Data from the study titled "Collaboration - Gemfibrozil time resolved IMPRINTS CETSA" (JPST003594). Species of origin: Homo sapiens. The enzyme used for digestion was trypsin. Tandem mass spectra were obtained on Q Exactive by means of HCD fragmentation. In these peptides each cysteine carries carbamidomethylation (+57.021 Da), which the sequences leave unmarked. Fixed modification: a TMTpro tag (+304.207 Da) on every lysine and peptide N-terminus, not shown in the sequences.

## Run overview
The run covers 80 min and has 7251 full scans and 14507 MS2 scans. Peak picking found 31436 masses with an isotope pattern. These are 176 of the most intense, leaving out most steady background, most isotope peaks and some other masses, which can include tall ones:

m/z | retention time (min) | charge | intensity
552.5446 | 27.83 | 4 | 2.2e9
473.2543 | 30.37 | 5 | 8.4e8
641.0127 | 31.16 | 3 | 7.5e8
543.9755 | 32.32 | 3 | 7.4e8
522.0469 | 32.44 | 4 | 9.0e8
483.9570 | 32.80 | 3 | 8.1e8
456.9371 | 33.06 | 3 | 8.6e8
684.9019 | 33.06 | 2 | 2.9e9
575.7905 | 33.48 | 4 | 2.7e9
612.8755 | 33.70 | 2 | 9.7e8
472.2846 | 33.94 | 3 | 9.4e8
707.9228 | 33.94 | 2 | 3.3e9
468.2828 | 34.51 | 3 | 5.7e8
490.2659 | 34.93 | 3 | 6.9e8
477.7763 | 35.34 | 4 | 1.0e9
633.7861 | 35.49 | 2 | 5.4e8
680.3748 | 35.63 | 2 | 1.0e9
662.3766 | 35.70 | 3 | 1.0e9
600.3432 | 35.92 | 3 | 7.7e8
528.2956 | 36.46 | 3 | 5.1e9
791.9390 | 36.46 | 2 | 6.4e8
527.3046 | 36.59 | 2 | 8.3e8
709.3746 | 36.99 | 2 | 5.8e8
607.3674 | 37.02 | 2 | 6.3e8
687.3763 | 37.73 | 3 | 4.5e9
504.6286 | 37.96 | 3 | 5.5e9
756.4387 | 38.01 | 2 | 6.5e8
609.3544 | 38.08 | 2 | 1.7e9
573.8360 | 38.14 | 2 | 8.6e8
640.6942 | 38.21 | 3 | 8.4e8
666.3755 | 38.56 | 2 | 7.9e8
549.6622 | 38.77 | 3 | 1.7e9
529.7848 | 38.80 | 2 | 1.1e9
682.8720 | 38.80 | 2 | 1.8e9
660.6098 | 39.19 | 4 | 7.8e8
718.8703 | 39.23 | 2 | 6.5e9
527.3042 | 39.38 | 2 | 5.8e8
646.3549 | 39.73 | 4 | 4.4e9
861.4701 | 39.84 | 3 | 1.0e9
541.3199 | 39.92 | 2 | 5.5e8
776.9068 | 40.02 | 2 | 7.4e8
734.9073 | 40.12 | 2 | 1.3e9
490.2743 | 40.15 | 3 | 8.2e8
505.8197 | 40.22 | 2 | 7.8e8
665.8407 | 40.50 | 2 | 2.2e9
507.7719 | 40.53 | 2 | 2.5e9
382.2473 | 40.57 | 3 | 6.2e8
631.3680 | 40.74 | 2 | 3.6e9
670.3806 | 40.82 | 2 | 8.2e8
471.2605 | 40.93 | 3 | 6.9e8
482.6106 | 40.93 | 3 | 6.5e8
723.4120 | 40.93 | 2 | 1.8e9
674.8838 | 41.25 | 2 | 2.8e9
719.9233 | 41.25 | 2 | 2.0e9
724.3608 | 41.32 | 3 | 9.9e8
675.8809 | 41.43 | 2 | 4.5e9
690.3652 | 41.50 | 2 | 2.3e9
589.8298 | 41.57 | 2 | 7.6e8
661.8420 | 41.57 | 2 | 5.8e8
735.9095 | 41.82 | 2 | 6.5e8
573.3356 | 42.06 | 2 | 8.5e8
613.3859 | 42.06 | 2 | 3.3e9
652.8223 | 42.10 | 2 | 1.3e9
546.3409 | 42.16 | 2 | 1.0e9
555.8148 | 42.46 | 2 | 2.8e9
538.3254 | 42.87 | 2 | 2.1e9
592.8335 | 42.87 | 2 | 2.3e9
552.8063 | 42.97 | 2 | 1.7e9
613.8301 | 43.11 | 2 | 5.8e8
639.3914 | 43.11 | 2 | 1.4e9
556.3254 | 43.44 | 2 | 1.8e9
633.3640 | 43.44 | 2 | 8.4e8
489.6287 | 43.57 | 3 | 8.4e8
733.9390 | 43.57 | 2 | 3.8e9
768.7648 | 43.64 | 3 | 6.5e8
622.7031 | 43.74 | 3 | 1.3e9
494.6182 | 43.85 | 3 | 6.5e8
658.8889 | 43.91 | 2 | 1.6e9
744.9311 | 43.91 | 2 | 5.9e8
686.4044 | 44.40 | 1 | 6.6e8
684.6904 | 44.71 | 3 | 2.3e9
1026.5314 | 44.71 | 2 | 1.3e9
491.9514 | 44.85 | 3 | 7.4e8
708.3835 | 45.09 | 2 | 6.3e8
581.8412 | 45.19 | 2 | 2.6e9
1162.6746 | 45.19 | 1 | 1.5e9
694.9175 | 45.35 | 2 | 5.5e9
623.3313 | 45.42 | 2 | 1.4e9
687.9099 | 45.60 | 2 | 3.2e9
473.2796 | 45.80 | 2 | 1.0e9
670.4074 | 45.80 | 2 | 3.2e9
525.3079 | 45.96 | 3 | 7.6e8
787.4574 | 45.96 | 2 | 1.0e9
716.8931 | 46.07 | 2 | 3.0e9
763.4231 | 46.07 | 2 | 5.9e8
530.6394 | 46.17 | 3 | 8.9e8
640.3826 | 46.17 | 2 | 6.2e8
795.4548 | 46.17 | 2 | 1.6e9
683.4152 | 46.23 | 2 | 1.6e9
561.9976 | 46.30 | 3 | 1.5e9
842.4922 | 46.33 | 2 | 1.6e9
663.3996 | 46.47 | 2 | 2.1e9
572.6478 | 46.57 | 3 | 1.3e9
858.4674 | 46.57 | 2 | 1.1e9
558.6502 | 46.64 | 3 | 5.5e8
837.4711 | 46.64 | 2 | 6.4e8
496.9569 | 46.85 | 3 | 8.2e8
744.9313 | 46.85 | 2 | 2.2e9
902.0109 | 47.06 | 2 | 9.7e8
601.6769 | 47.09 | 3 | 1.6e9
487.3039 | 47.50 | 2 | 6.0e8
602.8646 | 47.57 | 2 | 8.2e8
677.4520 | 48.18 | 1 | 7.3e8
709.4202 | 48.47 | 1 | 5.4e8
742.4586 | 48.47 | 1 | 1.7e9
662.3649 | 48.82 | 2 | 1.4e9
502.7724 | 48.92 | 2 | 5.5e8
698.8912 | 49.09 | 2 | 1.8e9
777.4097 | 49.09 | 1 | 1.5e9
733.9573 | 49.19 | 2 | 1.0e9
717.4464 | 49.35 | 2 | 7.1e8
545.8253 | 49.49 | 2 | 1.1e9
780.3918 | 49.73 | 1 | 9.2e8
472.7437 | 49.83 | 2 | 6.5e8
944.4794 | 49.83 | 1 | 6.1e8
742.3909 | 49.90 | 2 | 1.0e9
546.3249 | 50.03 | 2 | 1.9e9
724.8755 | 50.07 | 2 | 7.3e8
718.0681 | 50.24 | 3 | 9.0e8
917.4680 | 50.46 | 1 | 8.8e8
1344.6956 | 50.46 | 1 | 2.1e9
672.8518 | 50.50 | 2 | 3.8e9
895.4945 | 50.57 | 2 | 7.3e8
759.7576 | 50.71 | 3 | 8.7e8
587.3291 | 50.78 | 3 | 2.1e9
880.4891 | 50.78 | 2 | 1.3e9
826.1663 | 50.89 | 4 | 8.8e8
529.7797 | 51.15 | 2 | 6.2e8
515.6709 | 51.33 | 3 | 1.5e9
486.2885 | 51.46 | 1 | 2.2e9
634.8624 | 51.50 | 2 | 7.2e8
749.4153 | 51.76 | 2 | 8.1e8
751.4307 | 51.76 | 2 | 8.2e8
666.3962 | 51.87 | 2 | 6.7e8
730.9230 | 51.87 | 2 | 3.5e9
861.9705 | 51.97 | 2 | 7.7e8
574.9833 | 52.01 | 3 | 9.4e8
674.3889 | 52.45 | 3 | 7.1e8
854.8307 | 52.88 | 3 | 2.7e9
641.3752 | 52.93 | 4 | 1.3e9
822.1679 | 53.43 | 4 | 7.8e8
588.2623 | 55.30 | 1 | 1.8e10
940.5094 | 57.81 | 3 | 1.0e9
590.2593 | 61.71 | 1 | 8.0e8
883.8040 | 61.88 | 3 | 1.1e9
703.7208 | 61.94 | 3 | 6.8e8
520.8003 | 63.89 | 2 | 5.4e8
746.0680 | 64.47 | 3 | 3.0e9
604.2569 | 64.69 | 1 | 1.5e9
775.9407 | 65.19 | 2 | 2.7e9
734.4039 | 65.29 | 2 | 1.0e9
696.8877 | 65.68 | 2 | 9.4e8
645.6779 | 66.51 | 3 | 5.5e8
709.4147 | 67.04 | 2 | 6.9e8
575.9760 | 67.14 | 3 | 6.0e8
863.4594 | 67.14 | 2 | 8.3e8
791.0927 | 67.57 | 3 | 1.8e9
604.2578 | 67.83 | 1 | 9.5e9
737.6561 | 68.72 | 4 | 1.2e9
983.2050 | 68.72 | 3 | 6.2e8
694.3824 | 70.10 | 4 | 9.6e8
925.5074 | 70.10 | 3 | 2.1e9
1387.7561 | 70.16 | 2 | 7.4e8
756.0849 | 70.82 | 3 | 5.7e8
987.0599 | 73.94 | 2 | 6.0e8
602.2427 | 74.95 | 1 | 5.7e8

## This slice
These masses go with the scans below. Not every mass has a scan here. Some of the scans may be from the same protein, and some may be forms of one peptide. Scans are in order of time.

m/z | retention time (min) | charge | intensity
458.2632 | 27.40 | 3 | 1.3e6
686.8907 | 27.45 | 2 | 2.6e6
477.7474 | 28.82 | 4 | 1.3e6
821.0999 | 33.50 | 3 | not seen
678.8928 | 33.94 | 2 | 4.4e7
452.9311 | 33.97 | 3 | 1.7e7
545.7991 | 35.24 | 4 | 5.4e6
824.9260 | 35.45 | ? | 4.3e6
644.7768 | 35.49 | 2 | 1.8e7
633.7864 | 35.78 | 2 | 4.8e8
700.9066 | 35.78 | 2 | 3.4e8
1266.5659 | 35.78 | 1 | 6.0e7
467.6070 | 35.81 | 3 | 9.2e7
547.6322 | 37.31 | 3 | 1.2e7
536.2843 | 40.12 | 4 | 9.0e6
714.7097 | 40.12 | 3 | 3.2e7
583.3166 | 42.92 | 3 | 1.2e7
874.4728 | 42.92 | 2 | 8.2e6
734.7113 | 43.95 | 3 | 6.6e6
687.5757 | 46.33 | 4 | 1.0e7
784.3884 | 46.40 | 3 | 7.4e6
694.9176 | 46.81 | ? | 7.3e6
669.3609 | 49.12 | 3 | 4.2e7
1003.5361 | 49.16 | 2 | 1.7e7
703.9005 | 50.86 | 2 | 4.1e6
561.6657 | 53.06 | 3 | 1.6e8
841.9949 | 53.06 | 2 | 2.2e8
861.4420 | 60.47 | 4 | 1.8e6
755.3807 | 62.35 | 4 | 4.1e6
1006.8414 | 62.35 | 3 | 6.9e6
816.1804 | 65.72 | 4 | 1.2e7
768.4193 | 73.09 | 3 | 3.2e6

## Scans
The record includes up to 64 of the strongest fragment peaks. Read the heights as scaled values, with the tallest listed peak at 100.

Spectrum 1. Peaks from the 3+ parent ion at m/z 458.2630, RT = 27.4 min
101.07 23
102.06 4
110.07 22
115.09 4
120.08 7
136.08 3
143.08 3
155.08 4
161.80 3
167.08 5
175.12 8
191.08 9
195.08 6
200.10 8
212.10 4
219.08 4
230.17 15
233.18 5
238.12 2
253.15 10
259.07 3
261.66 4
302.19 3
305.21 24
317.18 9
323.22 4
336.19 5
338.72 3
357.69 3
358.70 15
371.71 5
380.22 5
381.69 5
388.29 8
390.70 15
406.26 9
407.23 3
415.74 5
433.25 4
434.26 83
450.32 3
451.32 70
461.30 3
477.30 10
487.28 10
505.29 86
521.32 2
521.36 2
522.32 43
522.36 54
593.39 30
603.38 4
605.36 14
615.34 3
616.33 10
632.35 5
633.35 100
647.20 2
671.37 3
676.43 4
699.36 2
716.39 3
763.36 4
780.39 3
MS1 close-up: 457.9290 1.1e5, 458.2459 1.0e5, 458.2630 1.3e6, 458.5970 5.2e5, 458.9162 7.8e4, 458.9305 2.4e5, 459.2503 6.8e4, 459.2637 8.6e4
First choice: EAQM[+15.9949]AAK [0.99]
Fragment matches: {"101.07": "Q immonium", "102.06": "E immonium", "115.09": "int(AA-CO)", "143.08": "int(AA)", "191.08": "int(M[+15.9949]A-CO)", "200.10": "int(AQ)", "219.08": "int(M[+15.9949]A)", "305.21": "cleaved tag", "406.26": "a1", "434.26": "b1", "451.32": "y1", "477.30": "a2", "487.28": "b2-H2O", "505.29": "b2", "522.36": "y2", "593.39": "y3", "605.36": "a3", "615.34": "b3-H2O", "616.33": "b3-NH3", "633.35": "b3", "676.43": "y4-CH4SO", "716.39": "b4-CH4SO", "763.36": "b4-NH3", "780.39": "b4"}

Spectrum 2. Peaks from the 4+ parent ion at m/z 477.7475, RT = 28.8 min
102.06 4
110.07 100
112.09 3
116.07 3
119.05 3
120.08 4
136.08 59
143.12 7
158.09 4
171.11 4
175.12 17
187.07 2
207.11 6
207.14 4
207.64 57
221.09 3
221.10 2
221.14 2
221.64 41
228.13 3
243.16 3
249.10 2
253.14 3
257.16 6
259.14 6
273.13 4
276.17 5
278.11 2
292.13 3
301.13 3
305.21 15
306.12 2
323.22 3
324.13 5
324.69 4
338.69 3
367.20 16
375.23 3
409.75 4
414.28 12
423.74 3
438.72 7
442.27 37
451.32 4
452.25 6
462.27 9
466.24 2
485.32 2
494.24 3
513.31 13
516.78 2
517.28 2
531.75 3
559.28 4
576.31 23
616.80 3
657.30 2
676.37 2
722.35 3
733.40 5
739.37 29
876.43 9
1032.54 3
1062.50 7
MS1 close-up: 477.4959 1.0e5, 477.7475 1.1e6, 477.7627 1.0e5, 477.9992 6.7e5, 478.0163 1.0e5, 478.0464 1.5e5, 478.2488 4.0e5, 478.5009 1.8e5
First choice: HAYGLGEHYNSVTR [0.99]
Fragment matches: {"102.06": "E immonium", "110.07": "H immonium", "112.09": "R-NH3 immonium", "136.08": "Y immonium", "143.12": "int(GL-CO)", "158.09": "y1-NH3", "171.11": "int(GL)", "175.12": "y1", "187.07": "int(GE)", "221.09": "int(YG)", "221.64": "b1++", "228.13": "int(GLG)", "257.16": "b2++", "259.14": "y2-NH3", "273.13": "int(HY-CO)", "276.17": "y2", "278.11": "int(YN)", "292.13": "int(AYG)", "301.13": "int(HY)", "305.21": "cleaved tag", "306.12": "int(GEH-H2O)", "324.13": "int(GEH)", "338.69": "b3++", "367.20": "b4++", "375.23": "y3", "414.28": "a1", "423.74": "b5++", "438.72": "y7++", "442.27": "b1", "452.25": "b6++", "462.27": "y4", "485.32": "a2", "494.24": "y8-H2O++", "513.31": "b2", "516.78": "b7++", "517.28": "b7++ 13C", "531.75": "y9++", "559.28": "y5-NH3", "576.31": "y5", "616.80": "y11++", "676.37": "b3", "722.35": "y6-NH3", "733.40": "b4", "739.37": "y6", "876.43": "y7", "1032.54": "b7", "1062.50": "y9"}

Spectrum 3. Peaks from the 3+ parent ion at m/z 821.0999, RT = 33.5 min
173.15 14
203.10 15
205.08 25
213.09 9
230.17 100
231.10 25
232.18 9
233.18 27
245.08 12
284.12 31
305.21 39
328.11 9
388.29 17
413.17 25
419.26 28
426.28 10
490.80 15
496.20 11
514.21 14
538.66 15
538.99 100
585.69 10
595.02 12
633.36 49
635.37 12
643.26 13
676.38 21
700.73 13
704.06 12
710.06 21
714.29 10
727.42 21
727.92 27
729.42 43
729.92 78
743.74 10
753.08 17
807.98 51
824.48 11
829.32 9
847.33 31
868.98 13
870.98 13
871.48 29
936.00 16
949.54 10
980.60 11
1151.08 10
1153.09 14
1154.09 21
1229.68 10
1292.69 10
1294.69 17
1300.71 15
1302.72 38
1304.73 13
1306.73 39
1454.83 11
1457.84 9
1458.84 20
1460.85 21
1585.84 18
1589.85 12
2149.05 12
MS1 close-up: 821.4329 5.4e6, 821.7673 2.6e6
First choice: NKESKDPADETEAD [0.90]
Fragment matches: {"205.08": "y2", "305.21": "cleaved tag", "419.26": "b1", "426.28": "b2++", "490.80": "b3++", "807.98": "b6++", "829.32": "y8-H2O", "847.33": "y8", "949.54": "b9++", "980.60": "b3"}

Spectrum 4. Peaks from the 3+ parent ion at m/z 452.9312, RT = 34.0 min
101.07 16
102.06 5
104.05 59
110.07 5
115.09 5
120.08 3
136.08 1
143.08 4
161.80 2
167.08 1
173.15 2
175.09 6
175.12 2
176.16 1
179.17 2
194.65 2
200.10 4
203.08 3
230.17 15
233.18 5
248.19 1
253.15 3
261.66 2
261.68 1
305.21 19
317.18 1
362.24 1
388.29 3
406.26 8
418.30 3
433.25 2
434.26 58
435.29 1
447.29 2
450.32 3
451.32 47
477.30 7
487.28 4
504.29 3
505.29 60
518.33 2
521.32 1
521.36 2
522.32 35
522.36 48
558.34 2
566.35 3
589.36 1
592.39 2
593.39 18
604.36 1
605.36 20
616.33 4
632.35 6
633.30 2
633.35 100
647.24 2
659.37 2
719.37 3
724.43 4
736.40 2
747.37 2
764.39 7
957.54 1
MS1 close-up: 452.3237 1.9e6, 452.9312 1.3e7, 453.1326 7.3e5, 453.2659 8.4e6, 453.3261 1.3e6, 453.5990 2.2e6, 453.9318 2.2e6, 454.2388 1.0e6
Relative to scan 1, the neutral mass is about 16.00 Da lighter. Recurring here: scan 1's b1, b2, b3, y1, y2 and y3. Shifted by that mass: that scan's b4 to 764.39.
First choice: EAQMAAK [0.99]
Fragment matches: {"101.07": "Q immonium", "102.06": "E immonium", "104.05": "M immonium", "115.09": "int(AA-CO)", "143.08": "int(AA)", "175.09": "int(MA-CO)", "200.10": "int(AQ)", "203.08": "int(MA)", "261.68": "y2++", "305.21": "cleaved tag", "406.26": "a1", "434.26": "b1", "451.32": "y1", "477.30": "a2", "487.28": "b2-H2O", "505.29": "b2", "522.36": "y2", "593.39": "y3", "605.36": "a3", "616.33": "b3-NH3", "633.35": "b3", "724.43": "y4", "736.40": "a4", "747.37": "b4-NH3", "764.39": "b4"}

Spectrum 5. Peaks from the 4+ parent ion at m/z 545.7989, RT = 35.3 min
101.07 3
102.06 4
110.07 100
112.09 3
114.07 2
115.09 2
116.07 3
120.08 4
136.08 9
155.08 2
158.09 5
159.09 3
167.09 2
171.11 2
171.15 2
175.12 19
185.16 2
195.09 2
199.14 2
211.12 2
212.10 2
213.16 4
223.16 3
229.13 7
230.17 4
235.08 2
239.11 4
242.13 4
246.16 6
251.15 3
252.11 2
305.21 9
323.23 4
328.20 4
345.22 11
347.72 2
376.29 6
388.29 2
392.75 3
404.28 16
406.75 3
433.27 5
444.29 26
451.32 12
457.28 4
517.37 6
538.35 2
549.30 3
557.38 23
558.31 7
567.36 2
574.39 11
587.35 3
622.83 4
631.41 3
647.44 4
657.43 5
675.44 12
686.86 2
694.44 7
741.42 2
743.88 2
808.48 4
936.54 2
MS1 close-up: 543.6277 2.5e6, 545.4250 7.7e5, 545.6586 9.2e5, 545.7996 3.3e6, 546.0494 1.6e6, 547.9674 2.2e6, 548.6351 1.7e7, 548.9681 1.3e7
First choice: VLGTHTSDEQNHLVVAR [0.99]
Fragment matches: {"101.07": "Q immonium", "102.06": "E immonium", "110.07": "H immonium", "112.09": "R-NH3 immonium", "158.09": "y1-NH3", "171.11": "int(LG)", "171.15": "int(VV-CO)", "175.12": "y1", "185.16": "int(LV-CO)", "199.14": "int(VV)", "211.12": "int(TH-CO)", "213.16": "int(LV)", "223.16": "int(HL-CO)", "229.13": "y2-NH3", "239.11": "int(TH)", "246.16": "y2", "251.15": "int(HL)", "252.11": "int(NH)", "305.21": "cleaved tag", "328.20": "y3-NH3", "345.22": "y3", "347.72": "y6++", "376.29": "a1", "404.28": "b1", "406.75": "b5++", "444.29": "y4", "457.28": "b6++", "517.37": "b2", "549.30": "b8-H2O++", "557.38": "y5", "558.31": "b8++", "574.39": "b3", "622.83": "b9++", "647.44": "a4", "657.43": "b4-H2O", "675.44": "b4", "686.86": "b10++", "694.44": "y6", "743.88": "b11++", "808.48": "y7", "936.54": "y8"}

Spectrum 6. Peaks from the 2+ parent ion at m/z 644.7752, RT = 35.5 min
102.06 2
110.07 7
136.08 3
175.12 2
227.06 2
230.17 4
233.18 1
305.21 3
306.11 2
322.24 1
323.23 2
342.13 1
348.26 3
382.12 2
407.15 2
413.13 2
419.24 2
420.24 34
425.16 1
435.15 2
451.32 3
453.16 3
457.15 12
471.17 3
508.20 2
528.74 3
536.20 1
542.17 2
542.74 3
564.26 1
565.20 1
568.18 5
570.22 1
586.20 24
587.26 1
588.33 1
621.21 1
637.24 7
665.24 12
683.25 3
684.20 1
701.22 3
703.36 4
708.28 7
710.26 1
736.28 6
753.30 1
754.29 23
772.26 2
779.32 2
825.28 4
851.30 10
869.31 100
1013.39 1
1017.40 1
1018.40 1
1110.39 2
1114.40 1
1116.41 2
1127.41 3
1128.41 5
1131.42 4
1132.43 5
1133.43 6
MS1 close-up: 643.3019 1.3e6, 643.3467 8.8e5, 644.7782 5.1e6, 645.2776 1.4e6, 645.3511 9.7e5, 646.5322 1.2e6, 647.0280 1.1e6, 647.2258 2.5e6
First choice: DPADETEAD + a sodium ion in place of a proton (+21.982 Da) (site open) [0.90]
Fragment matches: {"102.06": "E immonium", "305.21": "cleaved tag", "382.12": "int(ETE[+21.9819])", "420.24": "b1", "453.16": "int(ETE[+21.9819]A)", "457.15": "y4", "568.18": "y5-H2O", "586.20": "y5", "588.33": "b3", "665.24": "int(PADETE[+21.9819])", "701.22": "y6", "703.36": "b4", "772.26": "y7", "851.30": "y8-H2O", "869.31": "y8"}

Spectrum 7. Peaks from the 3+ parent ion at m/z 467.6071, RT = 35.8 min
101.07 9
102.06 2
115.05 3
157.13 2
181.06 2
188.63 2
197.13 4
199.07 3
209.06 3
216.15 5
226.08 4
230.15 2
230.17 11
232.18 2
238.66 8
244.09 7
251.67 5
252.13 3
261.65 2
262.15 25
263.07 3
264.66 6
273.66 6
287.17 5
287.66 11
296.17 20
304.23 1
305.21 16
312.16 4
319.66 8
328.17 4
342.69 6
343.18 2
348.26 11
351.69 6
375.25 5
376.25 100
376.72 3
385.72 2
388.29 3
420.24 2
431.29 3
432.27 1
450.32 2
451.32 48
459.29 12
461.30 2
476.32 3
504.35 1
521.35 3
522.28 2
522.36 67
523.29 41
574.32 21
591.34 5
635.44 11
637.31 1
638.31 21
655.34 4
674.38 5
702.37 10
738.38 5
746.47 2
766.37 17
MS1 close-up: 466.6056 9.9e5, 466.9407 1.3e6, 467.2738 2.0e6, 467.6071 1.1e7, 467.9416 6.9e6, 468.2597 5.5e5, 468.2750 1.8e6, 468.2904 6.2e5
First choice: AM[+15.9949]DQLAK [0.99]
Fragment matches: {"101.07": "Q immonium", "244.09": "int(DQ)", "263.07": "int(M[+15.9949]D)", "305.21": "cleaved tag", "348.26": "a1", "376.25": "b1", "451.32": "y1", "459.29": "b2-CH4SO", "504.35": "y2-H2O", "522.36": "y2", "523.29": "b2", "574.32": "b3-CH4SO", "635.44": "y3", "638.31": "b3", "702.37": "b4-CH4SO", "738.38": "a4", "746.47": "y4-NH3", "766.37": "b4"}

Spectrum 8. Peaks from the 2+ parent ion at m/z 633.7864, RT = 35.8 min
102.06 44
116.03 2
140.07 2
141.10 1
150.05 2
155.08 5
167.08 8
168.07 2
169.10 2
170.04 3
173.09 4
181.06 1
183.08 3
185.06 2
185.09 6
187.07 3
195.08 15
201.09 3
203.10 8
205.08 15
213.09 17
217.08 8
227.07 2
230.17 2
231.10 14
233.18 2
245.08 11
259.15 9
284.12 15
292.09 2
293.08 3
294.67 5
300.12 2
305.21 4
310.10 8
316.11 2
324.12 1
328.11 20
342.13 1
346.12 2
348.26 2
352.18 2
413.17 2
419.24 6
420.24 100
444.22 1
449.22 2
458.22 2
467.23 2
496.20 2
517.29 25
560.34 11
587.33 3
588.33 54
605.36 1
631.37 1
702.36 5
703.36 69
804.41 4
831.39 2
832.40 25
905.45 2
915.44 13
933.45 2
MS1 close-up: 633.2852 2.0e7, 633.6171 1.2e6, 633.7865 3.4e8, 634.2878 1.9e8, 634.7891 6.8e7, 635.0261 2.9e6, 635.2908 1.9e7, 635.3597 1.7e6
Against scan 6, the neutral mass is about 21.98 Da lighter. Shared peaks include scan 6's b1, b3 and b4.
First choice: DPADETEAD [0.99]
Fragment matches: {"102.06": "E immonium", "116.03": "y1-H2O", "141.10": "int(PA-CO)", "169.10": "int(PA)", "173.09": "int(EA-CO)", "183.08": "int(EA-H2O)", "187.07": "y2-H2O", "201.09": "int(EA)", "203.10": "int(ET-CO)", "205.08": "y2", "213.09": "int(ET-H2O)", "217.08": "int(DE-CO)", "227.07": "int(DE-H2O)", "231.10": "int(ET)", "245.08": "int(DE)", "284.12": "int(PAD)", "305.21": "cleaved tag", "316.11": "y3-H2O", "328.11": "int(DET-H2O)", "346.12": "int(DET)", "413.17": "int(PADE)", "420.24": "b1", "517.29": "b2", "560.34": "a3", "588.33": "b3", "703.36": "b4", "804.41": "a5", "832.40": "b5", "905.45": "a6", "915.44": "b6-H2O", "933.45": "b6"}

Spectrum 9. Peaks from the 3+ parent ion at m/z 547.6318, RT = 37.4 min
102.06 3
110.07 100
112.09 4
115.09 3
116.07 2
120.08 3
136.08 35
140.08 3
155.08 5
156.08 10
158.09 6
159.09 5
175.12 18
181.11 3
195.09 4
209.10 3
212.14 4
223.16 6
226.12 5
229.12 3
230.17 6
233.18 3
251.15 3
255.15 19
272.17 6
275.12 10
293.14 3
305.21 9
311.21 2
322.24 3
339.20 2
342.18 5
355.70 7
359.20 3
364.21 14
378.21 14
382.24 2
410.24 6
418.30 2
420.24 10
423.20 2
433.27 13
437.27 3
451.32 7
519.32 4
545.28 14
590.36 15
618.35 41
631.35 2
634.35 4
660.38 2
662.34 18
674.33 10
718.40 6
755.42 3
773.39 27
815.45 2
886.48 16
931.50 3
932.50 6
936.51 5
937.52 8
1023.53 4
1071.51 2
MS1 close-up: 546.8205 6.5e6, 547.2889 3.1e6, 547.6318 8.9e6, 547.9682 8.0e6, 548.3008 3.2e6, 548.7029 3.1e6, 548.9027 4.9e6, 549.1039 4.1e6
First choice: QNAHIVEWSPR [0.99]
Fragment matches: {"102.06": "E immonium", "110.07": "H immonium", "112.09": "R-NH3 immonium", "158.09": "y1-NH3", "159.09": "W immonium", "175.12": "y1", "181.11": "int(AH-CO)", "209.10": "int(AH)", "223.16": "int(HI-CO)", "229.12": "int(VE)", "251.15": "int(HI)", "255.15": "y2-NH3", "272.17": "y2", "305.21": "cleaved tag", "342.18": "y3-NH3", "359.20": "y3", "378.21": "b4++", "433.27": "b1", "519.32": "a2", "545.28": "y4", "590.36": "a3", "618.35": "b3", "674.33": "y5", "755.42": "b4", "773.39": "y6", "886.48": "y7", "1023.53": "y8"}

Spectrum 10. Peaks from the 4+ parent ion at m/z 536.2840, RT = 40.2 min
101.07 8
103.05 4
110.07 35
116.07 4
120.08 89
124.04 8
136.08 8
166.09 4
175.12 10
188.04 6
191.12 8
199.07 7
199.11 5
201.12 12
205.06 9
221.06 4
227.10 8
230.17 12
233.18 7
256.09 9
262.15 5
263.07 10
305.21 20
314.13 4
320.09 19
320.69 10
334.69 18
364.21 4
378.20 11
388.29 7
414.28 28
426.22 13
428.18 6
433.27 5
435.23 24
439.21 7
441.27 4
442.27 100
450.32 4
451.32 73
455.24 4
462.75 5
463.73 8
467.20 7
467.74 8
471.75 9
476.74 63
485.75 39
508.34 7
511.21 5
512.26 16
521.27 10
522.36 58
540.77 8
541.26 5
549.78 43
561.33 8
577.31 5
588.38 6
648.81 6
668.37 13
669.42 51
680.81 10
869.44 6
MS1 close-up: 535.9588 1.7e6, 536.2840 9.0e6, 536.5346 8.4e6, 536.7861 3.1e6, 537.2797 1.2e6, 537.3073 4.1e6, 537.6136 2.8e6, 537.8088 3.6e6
First choice: HPESNTAGM[+15.9949]DIFAK [0.99]
Fragment matches: {"110.07": "H immonium", "120.08": "F immonium", "199.11": "int(PE-CO)", "205.06": "int(GM[+15.9949])", "227.10": "int(PE)", "263.07": "int(M[+15.9949]D)", "305.21": "cleaved tag", "314.13": "int(PES)", "320.09": "int(GM[+15.9949]D)", "334.69": "b3++", "378.20": "b4++", "414.28": "a1", "426.22": "b5-H2O++", "428.18": "int(PESN)", "435.23": "b5++", "442.27": "b1", "451.32": "y1", "476.74": "b6-H2O++", "485.75": "b6++", "512.26": "b7-H2O++", "521.27": "b7++", "522.36": "y2", "540.77": "b8-H2O++", "541.26": "b8-NH3++", "549.78": "b8++", "668.37": "b3", "669.42": "y3", "680.81": "b10++", "869.44": "b5"}

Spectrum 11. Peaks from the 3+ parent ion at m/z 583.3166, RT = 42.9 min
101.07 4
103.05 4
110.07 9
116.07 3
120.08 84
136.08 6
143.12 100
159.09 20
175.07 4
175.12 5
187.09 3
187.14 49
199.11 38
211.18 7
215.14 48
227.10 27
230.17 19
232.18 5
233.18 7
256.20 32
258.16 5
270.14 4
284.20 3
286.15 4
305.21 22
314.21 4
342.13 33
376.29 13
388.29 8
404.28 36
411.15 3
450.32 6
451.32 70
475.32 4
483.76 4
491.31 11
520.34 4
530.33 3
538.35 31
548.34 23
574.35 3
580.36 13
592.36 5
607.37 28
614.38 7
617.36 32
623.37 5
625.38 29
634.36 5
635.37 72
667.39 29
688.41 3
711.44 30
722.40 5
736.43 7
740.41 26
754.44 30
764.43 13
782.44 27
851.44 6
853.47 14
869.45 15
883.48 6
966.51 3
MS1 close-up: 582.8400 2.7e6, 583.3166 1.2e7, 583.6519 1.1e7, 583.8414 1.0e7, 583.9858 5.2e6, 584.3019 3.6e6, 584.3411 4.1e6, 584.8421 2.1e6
First choice: VSGSFPEDSSK [0.99]
Fragment matches: {"120.08": "F immonium", "175.07": "int(SS)", "199.11": "int(PE-CO)", "227.10": "int(PE)", "305.21": "cleaved tag", "342.13": "int(PED)", "376.29": "a1", "404.28": "b1", "451.32": "y1", "483.76": "y6++", "491.31": "b2", "520.34": "a3", "530.33": "b3-H2O", "538.35": "y2", "548.34": "b3", "607.37": "y3-H2O", "617.36": "b4-H2O", "625.38": "y3", "635.37": "b4", "722.40": "y4-H2O", "740.41": "y4", "754.44": "a5", "764.43": "b5-H2O", "782.44": "b5", "851.44": "y5-H2O", "869.45": "y5", "966.51": "y6"}

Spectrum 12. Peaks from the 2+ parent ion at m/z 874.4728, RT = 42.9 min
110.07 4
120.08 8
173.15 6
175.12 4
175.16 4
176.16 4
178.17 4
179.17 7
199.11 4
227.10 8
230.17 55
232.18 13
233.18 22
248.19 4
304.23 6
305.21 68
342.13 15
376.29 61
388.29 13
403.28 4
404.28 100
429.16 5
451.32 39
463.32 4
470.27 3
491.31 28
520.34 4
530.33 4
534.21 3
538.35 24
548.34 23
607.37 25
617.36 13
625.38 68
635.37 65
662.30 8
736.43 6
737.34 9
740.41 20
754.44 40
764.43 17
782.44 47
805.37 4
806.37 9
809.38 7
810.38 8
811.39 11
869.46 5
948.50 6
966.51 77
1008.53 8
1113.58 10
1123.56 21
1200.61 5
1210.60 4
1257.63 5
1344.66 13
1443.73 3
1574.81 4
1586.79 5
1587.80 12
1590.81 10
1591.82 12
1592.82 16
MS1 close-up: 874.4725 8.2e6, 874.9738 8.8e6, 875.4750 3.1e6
Same neutral mass as scan 11, in a different charge state and at about the same time. Recurring here: scan 11's b4, b5, y1, y2, y3, y4, y5 and y6.
First choice: VSGSFPEDSSK [0.99]
Fragment matches: {"120.08": "F immonium", "199.11": "int(PE-CO)", "227.10": "int(PE)", "305.21": "cleaved tag", "342.13": "int(PED)", "376.29": "a1", "404.28": "b1", "429.16": "int(PEDS)", "451.32": "y1", "463.32": "a2", "491.31": "b2", "520.34": "a3", "530.33": "b3-H2O", "538.35": "y2", "548.34": "b3", "607.37": "y3-H2O", "617.36": "b4-H2O", "625.38": "y3", "635.37": "b4", "740.41": "y4", "754.44": "a5", "764.43": "b5-H2O", "782.44": "b5", "869.46": "y5", "948.50": "y6-H2O", "966.51": "y6", "1008.53": "b7", "1113.58": "y7", "1123.56": "b8", "1200.61": "y8", "1210.60": "b9", "1257.63": "y9", "1344.66": "y10"}

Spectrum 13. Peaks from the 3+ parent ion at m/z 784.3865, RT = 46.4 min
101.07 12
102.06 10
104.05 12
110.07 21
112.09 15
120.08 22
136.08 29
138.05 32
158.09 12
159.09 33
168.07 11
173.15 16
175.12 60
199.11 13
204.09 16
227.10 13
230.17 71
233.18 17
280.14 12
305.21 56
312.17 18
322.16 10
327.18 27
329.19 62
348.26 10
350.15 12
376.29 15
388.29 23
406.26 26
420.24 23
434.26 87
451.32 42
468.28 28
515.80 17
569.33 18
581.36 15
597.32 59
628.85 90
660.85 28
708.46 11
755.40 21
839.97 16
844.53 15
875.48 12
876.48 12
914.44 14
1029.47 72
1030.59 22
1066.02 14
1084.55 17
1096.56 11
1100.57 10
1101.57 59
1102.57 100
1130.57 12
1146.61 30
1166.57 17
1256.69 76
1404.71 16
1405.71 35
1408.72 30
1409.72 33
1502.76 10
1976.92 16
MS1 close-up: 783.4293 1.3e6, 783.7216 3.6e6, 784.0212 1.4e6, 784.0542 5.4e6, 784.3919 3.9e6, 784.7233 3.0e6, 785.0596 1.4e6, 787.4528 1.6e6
First choice: EYWMDPEGEM[+15.9949]KPGR isolated at M+2 [0.55]
Fragment matches: {"102.06": "E immonium", "104.05": "M immonium", "112.09": "R-NH3 immonium", "136.08": "Y immonium", "158.09": "y1-NH3", "159.09": "W immonium", "175.12": "y1", "305.21": "cleaved tag", "312.17": "y3-NH3", "329.19": "y3", "406.26": "a1", "434.26": "b1", "569.33": "a2", "597.32": "b2", "628.85": "y9-CH4SO++", "660.85": "y9++", "755.40": "a3", "844.53": "y5-CH4SO", "914.44": "b4", "1029.47": "b5", "1030.59": "y7-CH4SO", "1256.69": "y9-CH4SO", "1502.76": "y11-CH4SO"}

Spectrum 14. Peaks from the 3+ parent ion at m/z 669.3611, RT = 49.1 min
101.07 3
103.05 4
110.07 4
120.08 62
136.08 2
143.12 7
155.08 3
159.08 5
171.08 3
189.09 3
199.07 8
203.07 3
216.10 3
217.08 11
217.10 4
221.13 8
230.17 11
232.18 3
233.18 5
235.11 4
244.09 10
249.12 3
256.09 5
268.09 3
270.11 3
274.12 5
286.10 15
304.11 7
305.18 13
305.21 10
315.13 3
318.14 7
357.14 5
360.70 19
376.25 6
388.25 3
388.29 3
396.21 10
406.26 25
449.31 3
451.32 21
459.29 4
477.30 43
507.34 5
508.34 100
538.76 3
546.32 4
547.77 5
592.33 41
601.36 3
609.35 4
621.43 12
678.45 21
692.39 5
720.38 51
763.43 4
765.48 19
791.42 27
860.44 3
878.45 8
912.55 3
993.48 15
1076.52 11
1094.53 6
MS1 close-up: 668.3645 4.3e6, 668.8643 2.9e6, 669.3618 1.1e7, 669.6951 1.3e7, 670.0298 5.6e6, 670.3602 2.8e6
First choice: TAN[+0.9840]QASDTFSGIGK [0.99]
Fragment matches: {"101.07": "Q immonium", "120.08": "F immonium", "159.08": "int(AS)", "189.09": "int(DT-CO)", "199.07": "int(DT-H2O)", "203.07": "int(SD)", "216.10": "int(N[+0.9840]Q-CO)", "217.08": "int(DT)", "217.10": "int(FS-H2O)", "221.13": "int(TF-CO)", "235.11": "int(FS)", "244.09": "int(N[+0.9840]Q)", "249.12": "int(TF)", "286.10": "int(SDT-H2O)", "304.11": "int(SDT)", "305.21": "cleaved tag", "315.13": "int(AN[+0.9840]Q)", "406.26": "b1", "449.31": "a2", "451.32": "y1", "459.29": "b2-H2O", "477.30": "b2", "508.34": "y2", "592.33": "b3", "621.43": "y3", "678.45": "y4", "692.39": "a4", "720.38": "b4", "763.43": "a5", "765.48": "y5", "791.42": "b5", "860.44": "b6-H2O", "878.45": "b6", "912.55": "y6", "993.48": "b7", "1076.52": "b8-H2O", "1094.53": "b8"}

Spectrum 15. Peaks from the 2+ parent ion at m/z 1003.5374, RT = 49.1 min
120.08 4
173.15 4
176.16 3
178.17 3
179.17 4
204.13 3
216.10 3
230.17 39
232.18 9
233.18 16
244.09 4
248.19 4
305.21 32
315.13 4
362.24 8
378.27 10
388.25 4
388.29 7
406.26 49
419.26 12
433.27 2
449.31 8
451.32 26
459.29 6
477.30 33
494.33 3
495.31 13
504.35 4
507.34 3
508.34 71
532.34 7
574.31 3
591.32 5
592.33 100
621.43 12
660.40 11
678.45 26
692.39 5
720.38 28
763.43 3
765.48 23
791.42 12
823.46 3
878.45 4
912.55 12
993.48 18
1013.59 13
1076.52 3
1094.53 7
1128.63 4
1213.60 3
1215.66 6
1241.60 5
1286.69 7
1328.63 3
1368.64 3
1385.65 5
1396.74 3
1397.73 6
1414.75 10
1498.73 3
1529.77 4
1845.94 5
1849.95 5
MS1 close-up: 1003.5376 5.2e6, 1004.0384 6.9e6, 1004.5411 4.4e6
The same neutral mass as scan 14, in a different charge state and at about the same time. The peaks in common include scan 14's b7, b8, y1, y2, y3, y4, y5 and y6.
First choice: TAN[+0.9840]QASDTFSGIGK [0.99]
Fragment matches: {"120.08": "F immonium", "216.10": "int(N[+0.9840]Q-CO)", "244.09": "int(N[+0.9840]Q)", "305.21": "cleaved tag", "315.13": "int(AN[+0.9840]Q)", "378.27": "a1", "406.26": "b1", "449.31": "a2", "451.32": "y1", "459.29": "b2-H2O", "477.30": "b2", "508.34": "y2", "574.31": "b3-H2O", "592.33": "b3", "621.43": "y3", "678.45": "y4", "692.39": "a4", "720.38": "b4", "763.43": "a5", "765.48": "y5", "791.42": "b5", "878.45": "b6", "912.55": "y6", "993.48": "b7", "1013.59": "y7", "1076.52": "b8-H2O", "1094.53": "b8", "1128.63": "y8", "1213.60": "a9", "1215.66": "y9", "1241.60": "b9", "1286.69": "y10", "1328.63": "b10", "1385.65": "b11", "1396.74": "y11-H2O", "1397.73": "y11-NH3", "1414.75": "y11", "1498.73": "b12", "1529.77": "y12"}

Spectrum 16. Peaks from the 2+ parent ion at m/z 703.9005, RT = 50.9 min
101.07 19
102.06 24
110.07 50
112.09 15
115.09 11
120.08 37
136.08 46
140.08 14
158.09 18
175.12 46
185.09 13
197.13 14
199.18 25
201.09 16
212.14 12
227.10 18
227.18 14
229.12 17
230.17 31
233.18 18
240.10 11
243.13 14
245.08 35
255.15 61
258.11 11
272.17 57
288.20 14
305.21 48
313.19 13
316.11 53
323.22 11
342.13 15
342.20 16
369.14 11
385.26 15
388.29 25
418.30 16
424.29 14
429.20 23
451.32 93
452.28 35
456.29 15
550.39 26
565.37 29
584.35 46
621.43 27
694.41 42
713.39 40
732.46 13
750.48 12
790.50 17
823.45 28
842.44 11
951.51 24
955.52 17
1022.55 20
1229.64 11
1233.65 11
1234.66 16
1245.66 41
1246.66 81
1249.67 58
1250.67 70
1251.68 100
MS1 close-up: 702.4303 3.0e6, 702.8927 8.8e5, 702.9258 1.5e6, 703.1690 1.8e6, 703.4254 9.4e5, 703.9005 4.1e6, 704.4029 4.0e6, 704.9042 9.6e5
First choice: FLEEQALPR [0.99]
Fragment matches: {"101.07": "Q immonium", "102.06": "E immonium", "112.09": "R-NH3 immonium", "120.08": "F immonium", "158.09": "y1-NH3", "175.12": "y1", "255.15": "y2-NH3", "272.17": "y2", "305.21": "cleaved tag", "313.19": "int(QAL)", "385.26": "y3", "424.29": "a1", "452.28": "b1", "456.29": "y4", "565.37": "b2", "584.35": "y5", "694.41": "b3", "713.39": "y6", "823.45": "b4", "842.44": "y7", "951.51": "b5", "955.52": "y8", "1022.55": "b6"}

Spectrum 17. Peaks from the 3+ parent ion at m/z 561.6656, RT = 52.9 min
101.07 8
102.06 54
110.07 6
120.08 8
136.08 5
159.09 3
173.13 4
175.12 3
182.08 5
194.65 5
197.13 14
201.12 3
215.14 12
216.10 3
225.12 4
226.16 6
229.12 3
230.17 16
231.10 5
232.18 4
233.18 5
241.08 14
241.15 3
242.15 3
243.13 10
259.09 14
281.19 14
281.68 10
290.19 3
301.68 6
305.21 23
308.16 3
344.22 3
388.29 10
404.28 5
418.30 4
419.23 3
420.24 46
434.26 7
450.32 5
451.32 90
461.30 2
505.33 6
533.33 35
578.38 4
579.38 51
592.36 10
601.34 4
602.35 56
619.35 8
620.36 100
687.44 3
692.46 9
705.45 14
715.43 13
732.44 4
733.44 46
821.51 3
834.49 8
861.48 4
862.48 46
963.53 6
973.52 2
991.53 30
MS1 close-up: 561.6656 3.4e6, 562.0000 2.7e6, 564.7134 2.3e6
First choice: DLSLEEIQK [0.99]
Fragment matches: {"101.07": "Q immonium", "102.06": "E immonium", "173.13": "int(LS-CO)", "201.12": "int(LS)", "215.14": "int(LE-CO)", "225.12": "int(LE-H2O)", "226.16": "y1++", "231.10": "int(EE-CO)", "241.08": "int(EE-H2O)", "242.15": "int(IQ)", "243.13": "int(LE)", "259.09": "int(EE)", "281.68": "y2-NH3++", "290.19": "y2++", "305.21": "cleaved tag", "420.24": "b1", "451.32": "y1", "505.33": "a2", "533.33": "b2", "579.38": "y2", "592.36": "a3", "602.35": "b3-H2O", "620.36": "b3", "692.46": "y3", "705.45": "a4", "715.43": "b4-H2O", "733.44": "b4", "821.51": "y4", "834.49": "a5", "862.48": "b5", "963.53": "a6", "973.52": "b6-H2O", "991.53": "b6"}

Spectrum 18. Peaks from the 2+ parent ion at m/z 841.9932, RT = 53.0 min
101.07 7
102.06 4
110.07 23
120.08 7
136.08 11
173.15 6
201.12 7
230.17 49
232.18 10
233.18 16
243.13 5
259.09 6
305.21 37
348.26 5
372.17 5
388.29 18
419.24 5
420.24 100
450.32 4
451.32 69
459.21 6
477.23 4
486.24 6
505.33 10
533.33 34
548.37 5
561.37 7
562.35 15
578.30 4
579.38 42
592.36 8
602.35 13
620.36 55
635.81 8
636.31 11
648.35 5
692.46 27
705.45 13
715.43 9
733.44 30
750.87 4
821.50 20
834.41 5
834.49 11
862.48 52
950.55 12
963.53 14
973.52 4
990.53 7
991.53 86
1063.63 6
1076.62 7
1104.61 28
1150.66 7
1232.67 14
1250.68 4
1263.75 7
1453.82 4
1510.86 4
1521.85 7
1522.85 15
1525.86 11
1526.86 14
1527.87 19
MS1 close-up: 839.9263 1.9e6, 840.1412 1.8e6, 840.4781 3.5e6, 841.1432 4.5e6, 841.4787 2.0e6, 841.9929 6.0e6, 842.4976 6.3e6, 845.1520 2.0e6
The same neutral mass as scan 17, in a different charge state and at about the same time. The peaks in common include that scan's b3, b4, b5, b6, y1, y2, y3 and y4.
First choice: DLSLEEIQK [0.99]
Fragment matches: {"101.07": "Q immonium", "102.06": "E immonium", "201.12": "int(LS)", "243.13": "int(LE)", "259.09": "int(EE)", "305.21": "cleaved tag", "372.17": "int(LEE)", "420.24": "b1", "451.32": "y1", "459.21": "int(SLEE)", "505.33": "a2", "533.33": "b2", "561.37": "y2-H2O", "562.35": "y2-NH3", "579.38": "y2", "592.36": "a3", "602.35": "b3-H2O", "620.36": "b3", "692.46": "y3", "705.45": "a4", "715.43": "b4-H2O", "733.44": "b4", "821.50": "y4", "834.49": "a5", "862.48": "b5", "950.55": "y5", "963.53": "a6", "973.52": "b6-H2O", "991.53": "b6", "1063.63": "y6", "1076.62": "a7", "1104.61": "b7", "1150.66": "y7", "1232.67": "b8", "1263.75": "y8"}

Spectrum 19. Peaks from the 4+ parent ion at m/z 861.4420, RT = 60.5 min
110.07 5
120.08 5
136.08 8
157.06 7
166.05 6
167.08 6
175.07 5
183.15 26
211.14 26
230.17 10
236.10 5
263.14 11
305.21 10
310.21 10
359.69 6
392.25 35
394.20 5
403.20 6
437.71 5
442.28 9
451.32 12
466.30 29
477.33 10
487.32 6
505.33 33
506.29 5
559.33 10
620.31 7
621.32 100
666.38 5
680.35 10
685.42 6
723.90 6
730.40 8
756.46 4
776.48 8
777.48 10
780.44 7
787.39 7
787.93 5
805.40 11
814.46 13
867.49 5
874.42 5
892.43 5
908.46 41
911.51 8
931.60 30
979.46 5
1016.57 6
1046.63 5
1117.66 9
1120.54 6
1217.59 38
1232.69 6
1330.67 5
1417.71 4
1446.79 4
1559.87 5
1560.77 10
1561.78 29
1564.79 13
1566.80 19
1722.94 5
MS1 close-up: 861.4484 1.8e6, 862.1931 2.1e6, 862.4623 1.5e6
First choice: GSGDPSSSSSSGNPLVYLDVDAN[+0.9840]GKPLGR [0.98]
Fragment matches: {"136.08": "Y immonium", "305.21": "cleaved tag", "310.21": "int(PLV)", "442.28": "y4", "466.30": "y6++", "506.29": "b3", "559.33": "y8++", "621.32": "b4", "666.38": "y10++", "723.90": "y11++", "780.44": "y12++", "787.39": "b6-H2O", "805.40": "b6", "874.42": "b7-H2O", "892.43": "b7", "911.51": "y14++", "931.60": "y6", "979.46": "b8", "1016.57": "y16++", "1046.63": "y7", "1117.66": "y8", "1232.69": "y9", "1446.79": "y11", "1559.87": "y12", "1722.94": "y13"}

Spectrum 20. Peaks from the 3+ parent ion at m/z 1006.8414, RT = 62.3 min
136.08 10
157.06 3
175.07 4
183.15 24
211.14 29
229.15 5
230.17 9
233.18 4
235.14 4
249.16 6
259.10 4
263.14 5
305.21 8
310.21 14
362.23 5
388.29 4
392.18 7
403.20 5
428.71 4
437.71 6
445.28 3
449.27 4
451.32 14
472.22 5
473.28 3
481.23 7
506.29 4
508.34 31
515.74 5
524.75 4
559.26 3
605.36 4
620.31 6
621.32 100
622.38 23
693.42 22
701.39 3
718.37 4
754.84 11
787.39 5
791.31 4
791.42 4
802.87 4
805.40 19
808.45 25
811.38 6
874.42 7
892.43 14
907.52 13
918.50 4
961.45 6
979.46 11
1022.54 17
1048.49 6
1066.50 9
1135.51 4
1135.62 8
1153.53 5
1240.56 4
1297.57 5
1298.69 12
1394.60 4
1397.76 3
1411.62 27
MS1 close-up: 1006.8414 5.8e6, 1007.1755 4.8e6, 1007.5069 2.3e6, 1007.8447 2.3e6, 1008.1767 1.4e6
Against scan 19, this peptide measures about 424.24 Da lighter. Recurring here: that scan's b3, b4, b6, b7 and b8. Moved by the same mass: scan 19's y7 to 622.38 (y3 here), y8 to 693.42 (y4 here), y9 to 808.45 (y5 here), y11 to 1022.54 (y7 here), y12 to 1135.62 (y8 here).
First choice: GSGDPSSSSSSGNPLVYLDVDANGK [0.99]
Fragment matches: {"136.08": "Y immonium", "157.06": "int(SS-H2O)", "175.07": "int(SS)", "183.15": "int(PL-CO)", "211.14": "int(PL)", "235.14": "int(VY-CO)", "259.10": "int(SGN)", "263.14": "int(VY)", "305.21": "cleaved tag", "310.21": "int(PLV)", "362.23": "b1", "392.18": "int(YLD)", "449.27": "b2", "451.32": "y1", "473.28": "int(PLVY)", "506.29": "b3", "508.34": "y2", "605.36": "y3-NH3", "621.32": "b4", "622.38": "y3", "693.42": "y4", "701.39": "int(PLVYLD)", "718.37": "b5", "787.39": "b6-H2O", "791.42": "y5-NH3", "805.40": "b6", "808.45": "y5", "874.42": "b7-H2O", "892.43": "b7", "907.52": "y6", "961.45": "b8-H2O", "979.46": "b8", "1022.54": "y7", "1048.49": "b9-H2O", "1066.50": "b9", "1135.51": "b10-H2O", "1135.62": "y8", "1153.53": "b10", "1240.56": "b11", "1297.57": "b12", "1298.69": "y9", "1394.60": "b13-NH3", "1397.76": "y10", "1411.62": "b13"}

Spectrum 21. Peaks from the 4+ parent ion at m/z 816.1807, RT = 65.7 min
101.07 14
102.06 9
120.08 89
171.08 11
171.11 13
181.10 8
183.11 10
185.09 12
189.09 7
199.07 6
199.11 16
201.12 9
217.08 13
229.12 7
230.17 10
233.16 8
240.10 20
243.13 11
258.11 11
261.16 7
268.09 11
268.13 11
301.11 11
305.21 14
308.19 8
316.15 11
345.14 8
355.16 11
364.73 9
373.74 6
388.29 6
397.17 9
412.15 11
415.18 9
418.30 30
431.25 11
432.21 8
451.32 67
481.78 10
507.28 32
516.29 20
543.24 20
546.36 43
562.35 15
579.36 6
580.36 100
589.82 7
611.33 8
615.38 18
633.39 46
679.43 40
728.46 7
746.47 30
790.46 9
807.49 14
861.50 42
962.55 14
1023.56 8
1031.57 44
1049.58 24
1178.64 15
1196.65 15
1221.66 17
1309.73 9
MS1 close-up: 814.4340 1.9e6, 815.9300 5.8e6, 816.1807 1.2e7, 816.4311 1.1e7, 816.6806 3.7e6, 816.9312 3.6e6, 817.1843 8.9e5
First choice: LQSLDTSFLEQGDVTTPTSEQVEK isolated at M+1 [0.98]
Fragment matches: {"101.07": "Q immonium", "102.06": "E immonium", "120.08": "F immonium", "171.08": "int(TS-H2O)", "171.11": "int(TP-CO)", "181.10": "int(TP-H2O)", "183.11": "int(SL-H2O)", "189.09": "int(TS)", "199.07": "int(DT-H2O)", "199.11": "int(TP)", "201.12": "int(SL)", "217.08": "int(DT)", "229.12": "int(LD)", "233.16": "int(FL-CO)", "240.10": "int(EQ-H2O)", "243.13": "int(LE)", "258.11": "int(EQ)", "261.16": "int(FL)", "301.11": "int(QGD)", "305.21": "cleaved tag", "316.15": "int(SLD)", "345.14": "int(SEQ)", "415.18": "int(PTSE)", "418.30": "b1", "451.32": "y1", "543.24": "int(PTSEQ)", "546.36": "b2", "562.35": "y2-H2O", "580.36": "y2", "611.33": "y8++", "615.38": "b3-H2O", "633.39": "b3", "679.43": "y3", "728.46": "b4-H2O", "746.47": "b4", "790.46": "y4-NH3", "807.49": "y4", "861.50": "b5", "962.55": "b6", "1023.56": "y6", "1031.57": "b7-H2O", "1049.58": "b7", "1178.64": "b8-H2O", "1196.65": "b8", "1221.66": "y8", "1309.73": "b9"}

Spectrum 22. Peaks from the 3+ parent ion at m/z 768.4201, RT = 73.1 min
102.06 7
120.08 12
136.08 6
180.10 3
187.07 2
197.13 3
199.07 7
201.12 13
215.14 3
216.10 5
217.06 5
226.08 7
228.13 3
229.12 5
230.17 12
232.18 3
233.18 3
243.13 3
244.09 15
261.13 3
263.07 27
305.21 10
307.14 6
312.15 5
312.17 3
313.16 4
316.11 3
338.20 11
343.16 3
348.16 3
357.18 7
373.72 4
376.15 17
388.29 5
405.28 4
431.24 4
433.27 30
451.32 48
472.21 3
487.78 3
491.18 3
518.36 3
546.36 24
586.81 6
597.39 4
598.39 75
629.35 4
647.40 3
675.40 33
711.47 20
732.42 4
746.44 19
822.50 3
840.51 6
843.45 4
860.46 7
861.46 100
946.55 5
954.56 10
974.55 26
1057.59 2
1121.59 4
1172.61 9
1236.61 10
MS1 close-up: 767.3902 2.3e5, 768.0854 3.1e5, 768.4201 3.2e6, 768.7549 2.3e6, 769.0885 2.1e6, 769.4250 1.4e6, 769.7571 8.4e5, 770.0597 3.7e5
First choice: QLEADIM[+15.9949]DINEIFK [0.99]
Fragment matches: {"102.06": "E immonium", "120.08": "F immonium", "187.07": "int(AD)", "201.12": "int(DI-CO)", "215.14": "int(LE-CO)", "216.10": "int(NE-CO)", "226.08": "int(NE-H2O)", "228.13": "int(IN)", "229.12": "int(DI)", "243.13": "int(LE)", "244.09": "int(NE)", "261.13": "int(IM[+15.9949])", "263.07": "int(M[+15.9949]D)", "305.21": "cleaved tag", "316.11": "int(EAD)", "343.16": "int(DIN)", "357.18": "int(INE)", "376.15": "int(DIM[+15.9949])", "405.28": "a1", "433.27": "b1", "451.32": "y1", "472.21": "int(DINE)", "491.18": "int(DIM[+15.9949]D)", "518.36": "a2", "546.36": "b2", "598.39": "y2", "647.40": "a3", "675.40": "b3", "711.47": "y3", "746.44": "b4", "822.50": "y4-H2O", "840.51": "y4", "843.45": "b5-H2O", "861.46": "b5", "946.55": "a6", "954.56": "y5", "974.55": "b6", "1057.59": "b7-CH4SO", "1121.59": "b7", "1172.61": "b8-CH4SO", "1236.61": "b8"}

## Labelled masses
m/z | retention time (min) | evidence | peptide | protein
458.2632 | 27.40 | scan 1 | EAQM[+15.9949]AAK | STMN1
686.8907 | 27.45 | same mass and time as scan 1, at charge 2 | EAQM[+15.9949]AAK | STMN1
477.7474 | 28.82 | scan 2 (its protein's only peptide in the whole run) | HAYGLGEHYNSVTR | OTUD6B (rests on one peptide)
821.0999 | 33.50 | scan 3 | NKESKDPADETEAD | STMN1
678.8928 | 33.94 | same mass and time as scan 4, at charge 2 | EAQMAAK | STMN1
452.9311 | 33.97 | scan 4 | EAQMAAK | STMN1
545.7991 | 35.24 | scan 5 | VLGTHTSDEQNHLVVAR | RBBP7
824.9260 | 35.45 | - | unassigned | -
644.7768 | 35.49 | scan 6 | DPADETEAD with a sodium ion in place of a proton (+21.982 Da) (unlocalised) | STMN1
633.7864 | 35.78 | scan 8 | DPADETEAD | STMN1
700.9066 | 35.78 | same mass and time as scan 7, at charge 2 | AM[+15.9949]DQLAK | ADIRF
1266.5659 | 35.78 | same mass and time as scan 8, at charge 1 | DPADETEAD | STMN1
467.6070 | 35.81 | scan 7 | AM[+15.9949]DQLAK | ADIRF
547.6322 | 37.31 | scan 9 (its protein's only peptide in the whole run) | QNAHIVEWSPR | PAK1IP1 (rests on one peptide)
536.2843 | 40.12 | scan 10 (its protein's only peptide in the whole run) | HPESNTAGM[+15.9949]DIFAK | CLIC4 (rests on one peptide)
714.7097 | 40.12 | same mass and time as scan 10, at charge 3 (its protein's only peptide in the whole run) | HPESNTAGM[+15.9949]DIFAK | CLIC4 (rests on one peptide)
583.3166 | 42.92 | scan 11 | VSGSFPEDSSK | STX7
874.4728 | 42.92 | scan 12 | VSGSFPEDSSK | STX7
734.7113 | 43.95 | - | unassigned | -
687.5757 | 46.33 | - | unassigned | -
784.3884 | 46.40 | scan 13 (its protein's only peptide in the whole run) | EYWMDPEGEM[+15.9949]KPGR isolated at M+2 (uncertain) | SUB1, if the peptide is right (rests on one peptide)
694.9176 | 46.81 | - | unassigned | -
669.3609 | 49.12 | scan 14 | TAN[+0.9840]QASDTFSGIGK | ADIRF
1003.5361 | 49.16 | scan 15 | TAN[+0.9840]QASDTFSGIGK | ADIRF
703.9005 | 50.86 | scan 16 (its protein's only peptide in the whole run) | FLEEQALPR | B3GNTL1 (rests on one peptide)
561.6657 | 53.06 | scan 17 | DLSLEEIQK | STMN1 (or a close relative)
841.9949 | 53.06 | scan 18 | DLSLEEIQK | STMN1 (or a close relative)
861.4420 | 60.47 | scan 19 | GSGDPSSSSSSGNPLVYLDVDAN[+0.9840]GKPLGR | PPIF
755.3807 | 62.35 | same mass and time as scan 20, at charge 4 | GSGDPSSSSSSGNPLVYLDVDANGK | PPIF
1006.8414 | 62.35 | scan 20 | GSGDPSSSSSSGNPLVYLDVDANGK | PPIF
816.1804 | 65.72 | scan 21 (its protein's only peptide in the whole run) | LQSLDTSFLEQGDVTTPTSEQVEK isolated at M+1 | MVK (rests on one peptide)
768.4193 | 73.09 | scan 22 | QLEADIM[+15.9949]DINEIFK | STX7

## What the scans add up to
- Scans 1, 3, 4, 6, 8, 17 and 18: 4 peptides of Stathmin (STMN1, P16949). These scans cover residues 44-52, 113-119 and 136-149 of its 149 residues. 1 of the peptides could also come from a close relative.
- Scans 7, 14 and 15: 2 peptides of Adipogenesis regulatory factor (ADIRF, Q15847). These scans cover residues 42-48 and 57-70 of its 76 residues.
- Scans 11, 12 and 22: 2 peptides of Syntaxin-7 (STX7, O15400). These scans cover residues 128-138 and 177-190 of its 261 residues.
- Scans 19 and 20: 2 peptides of Peptidyl-prolyl cis-trans isomerase F, mitochondrial (PPIF, P30405). These scans cover residues 33-61 of its 207 residues.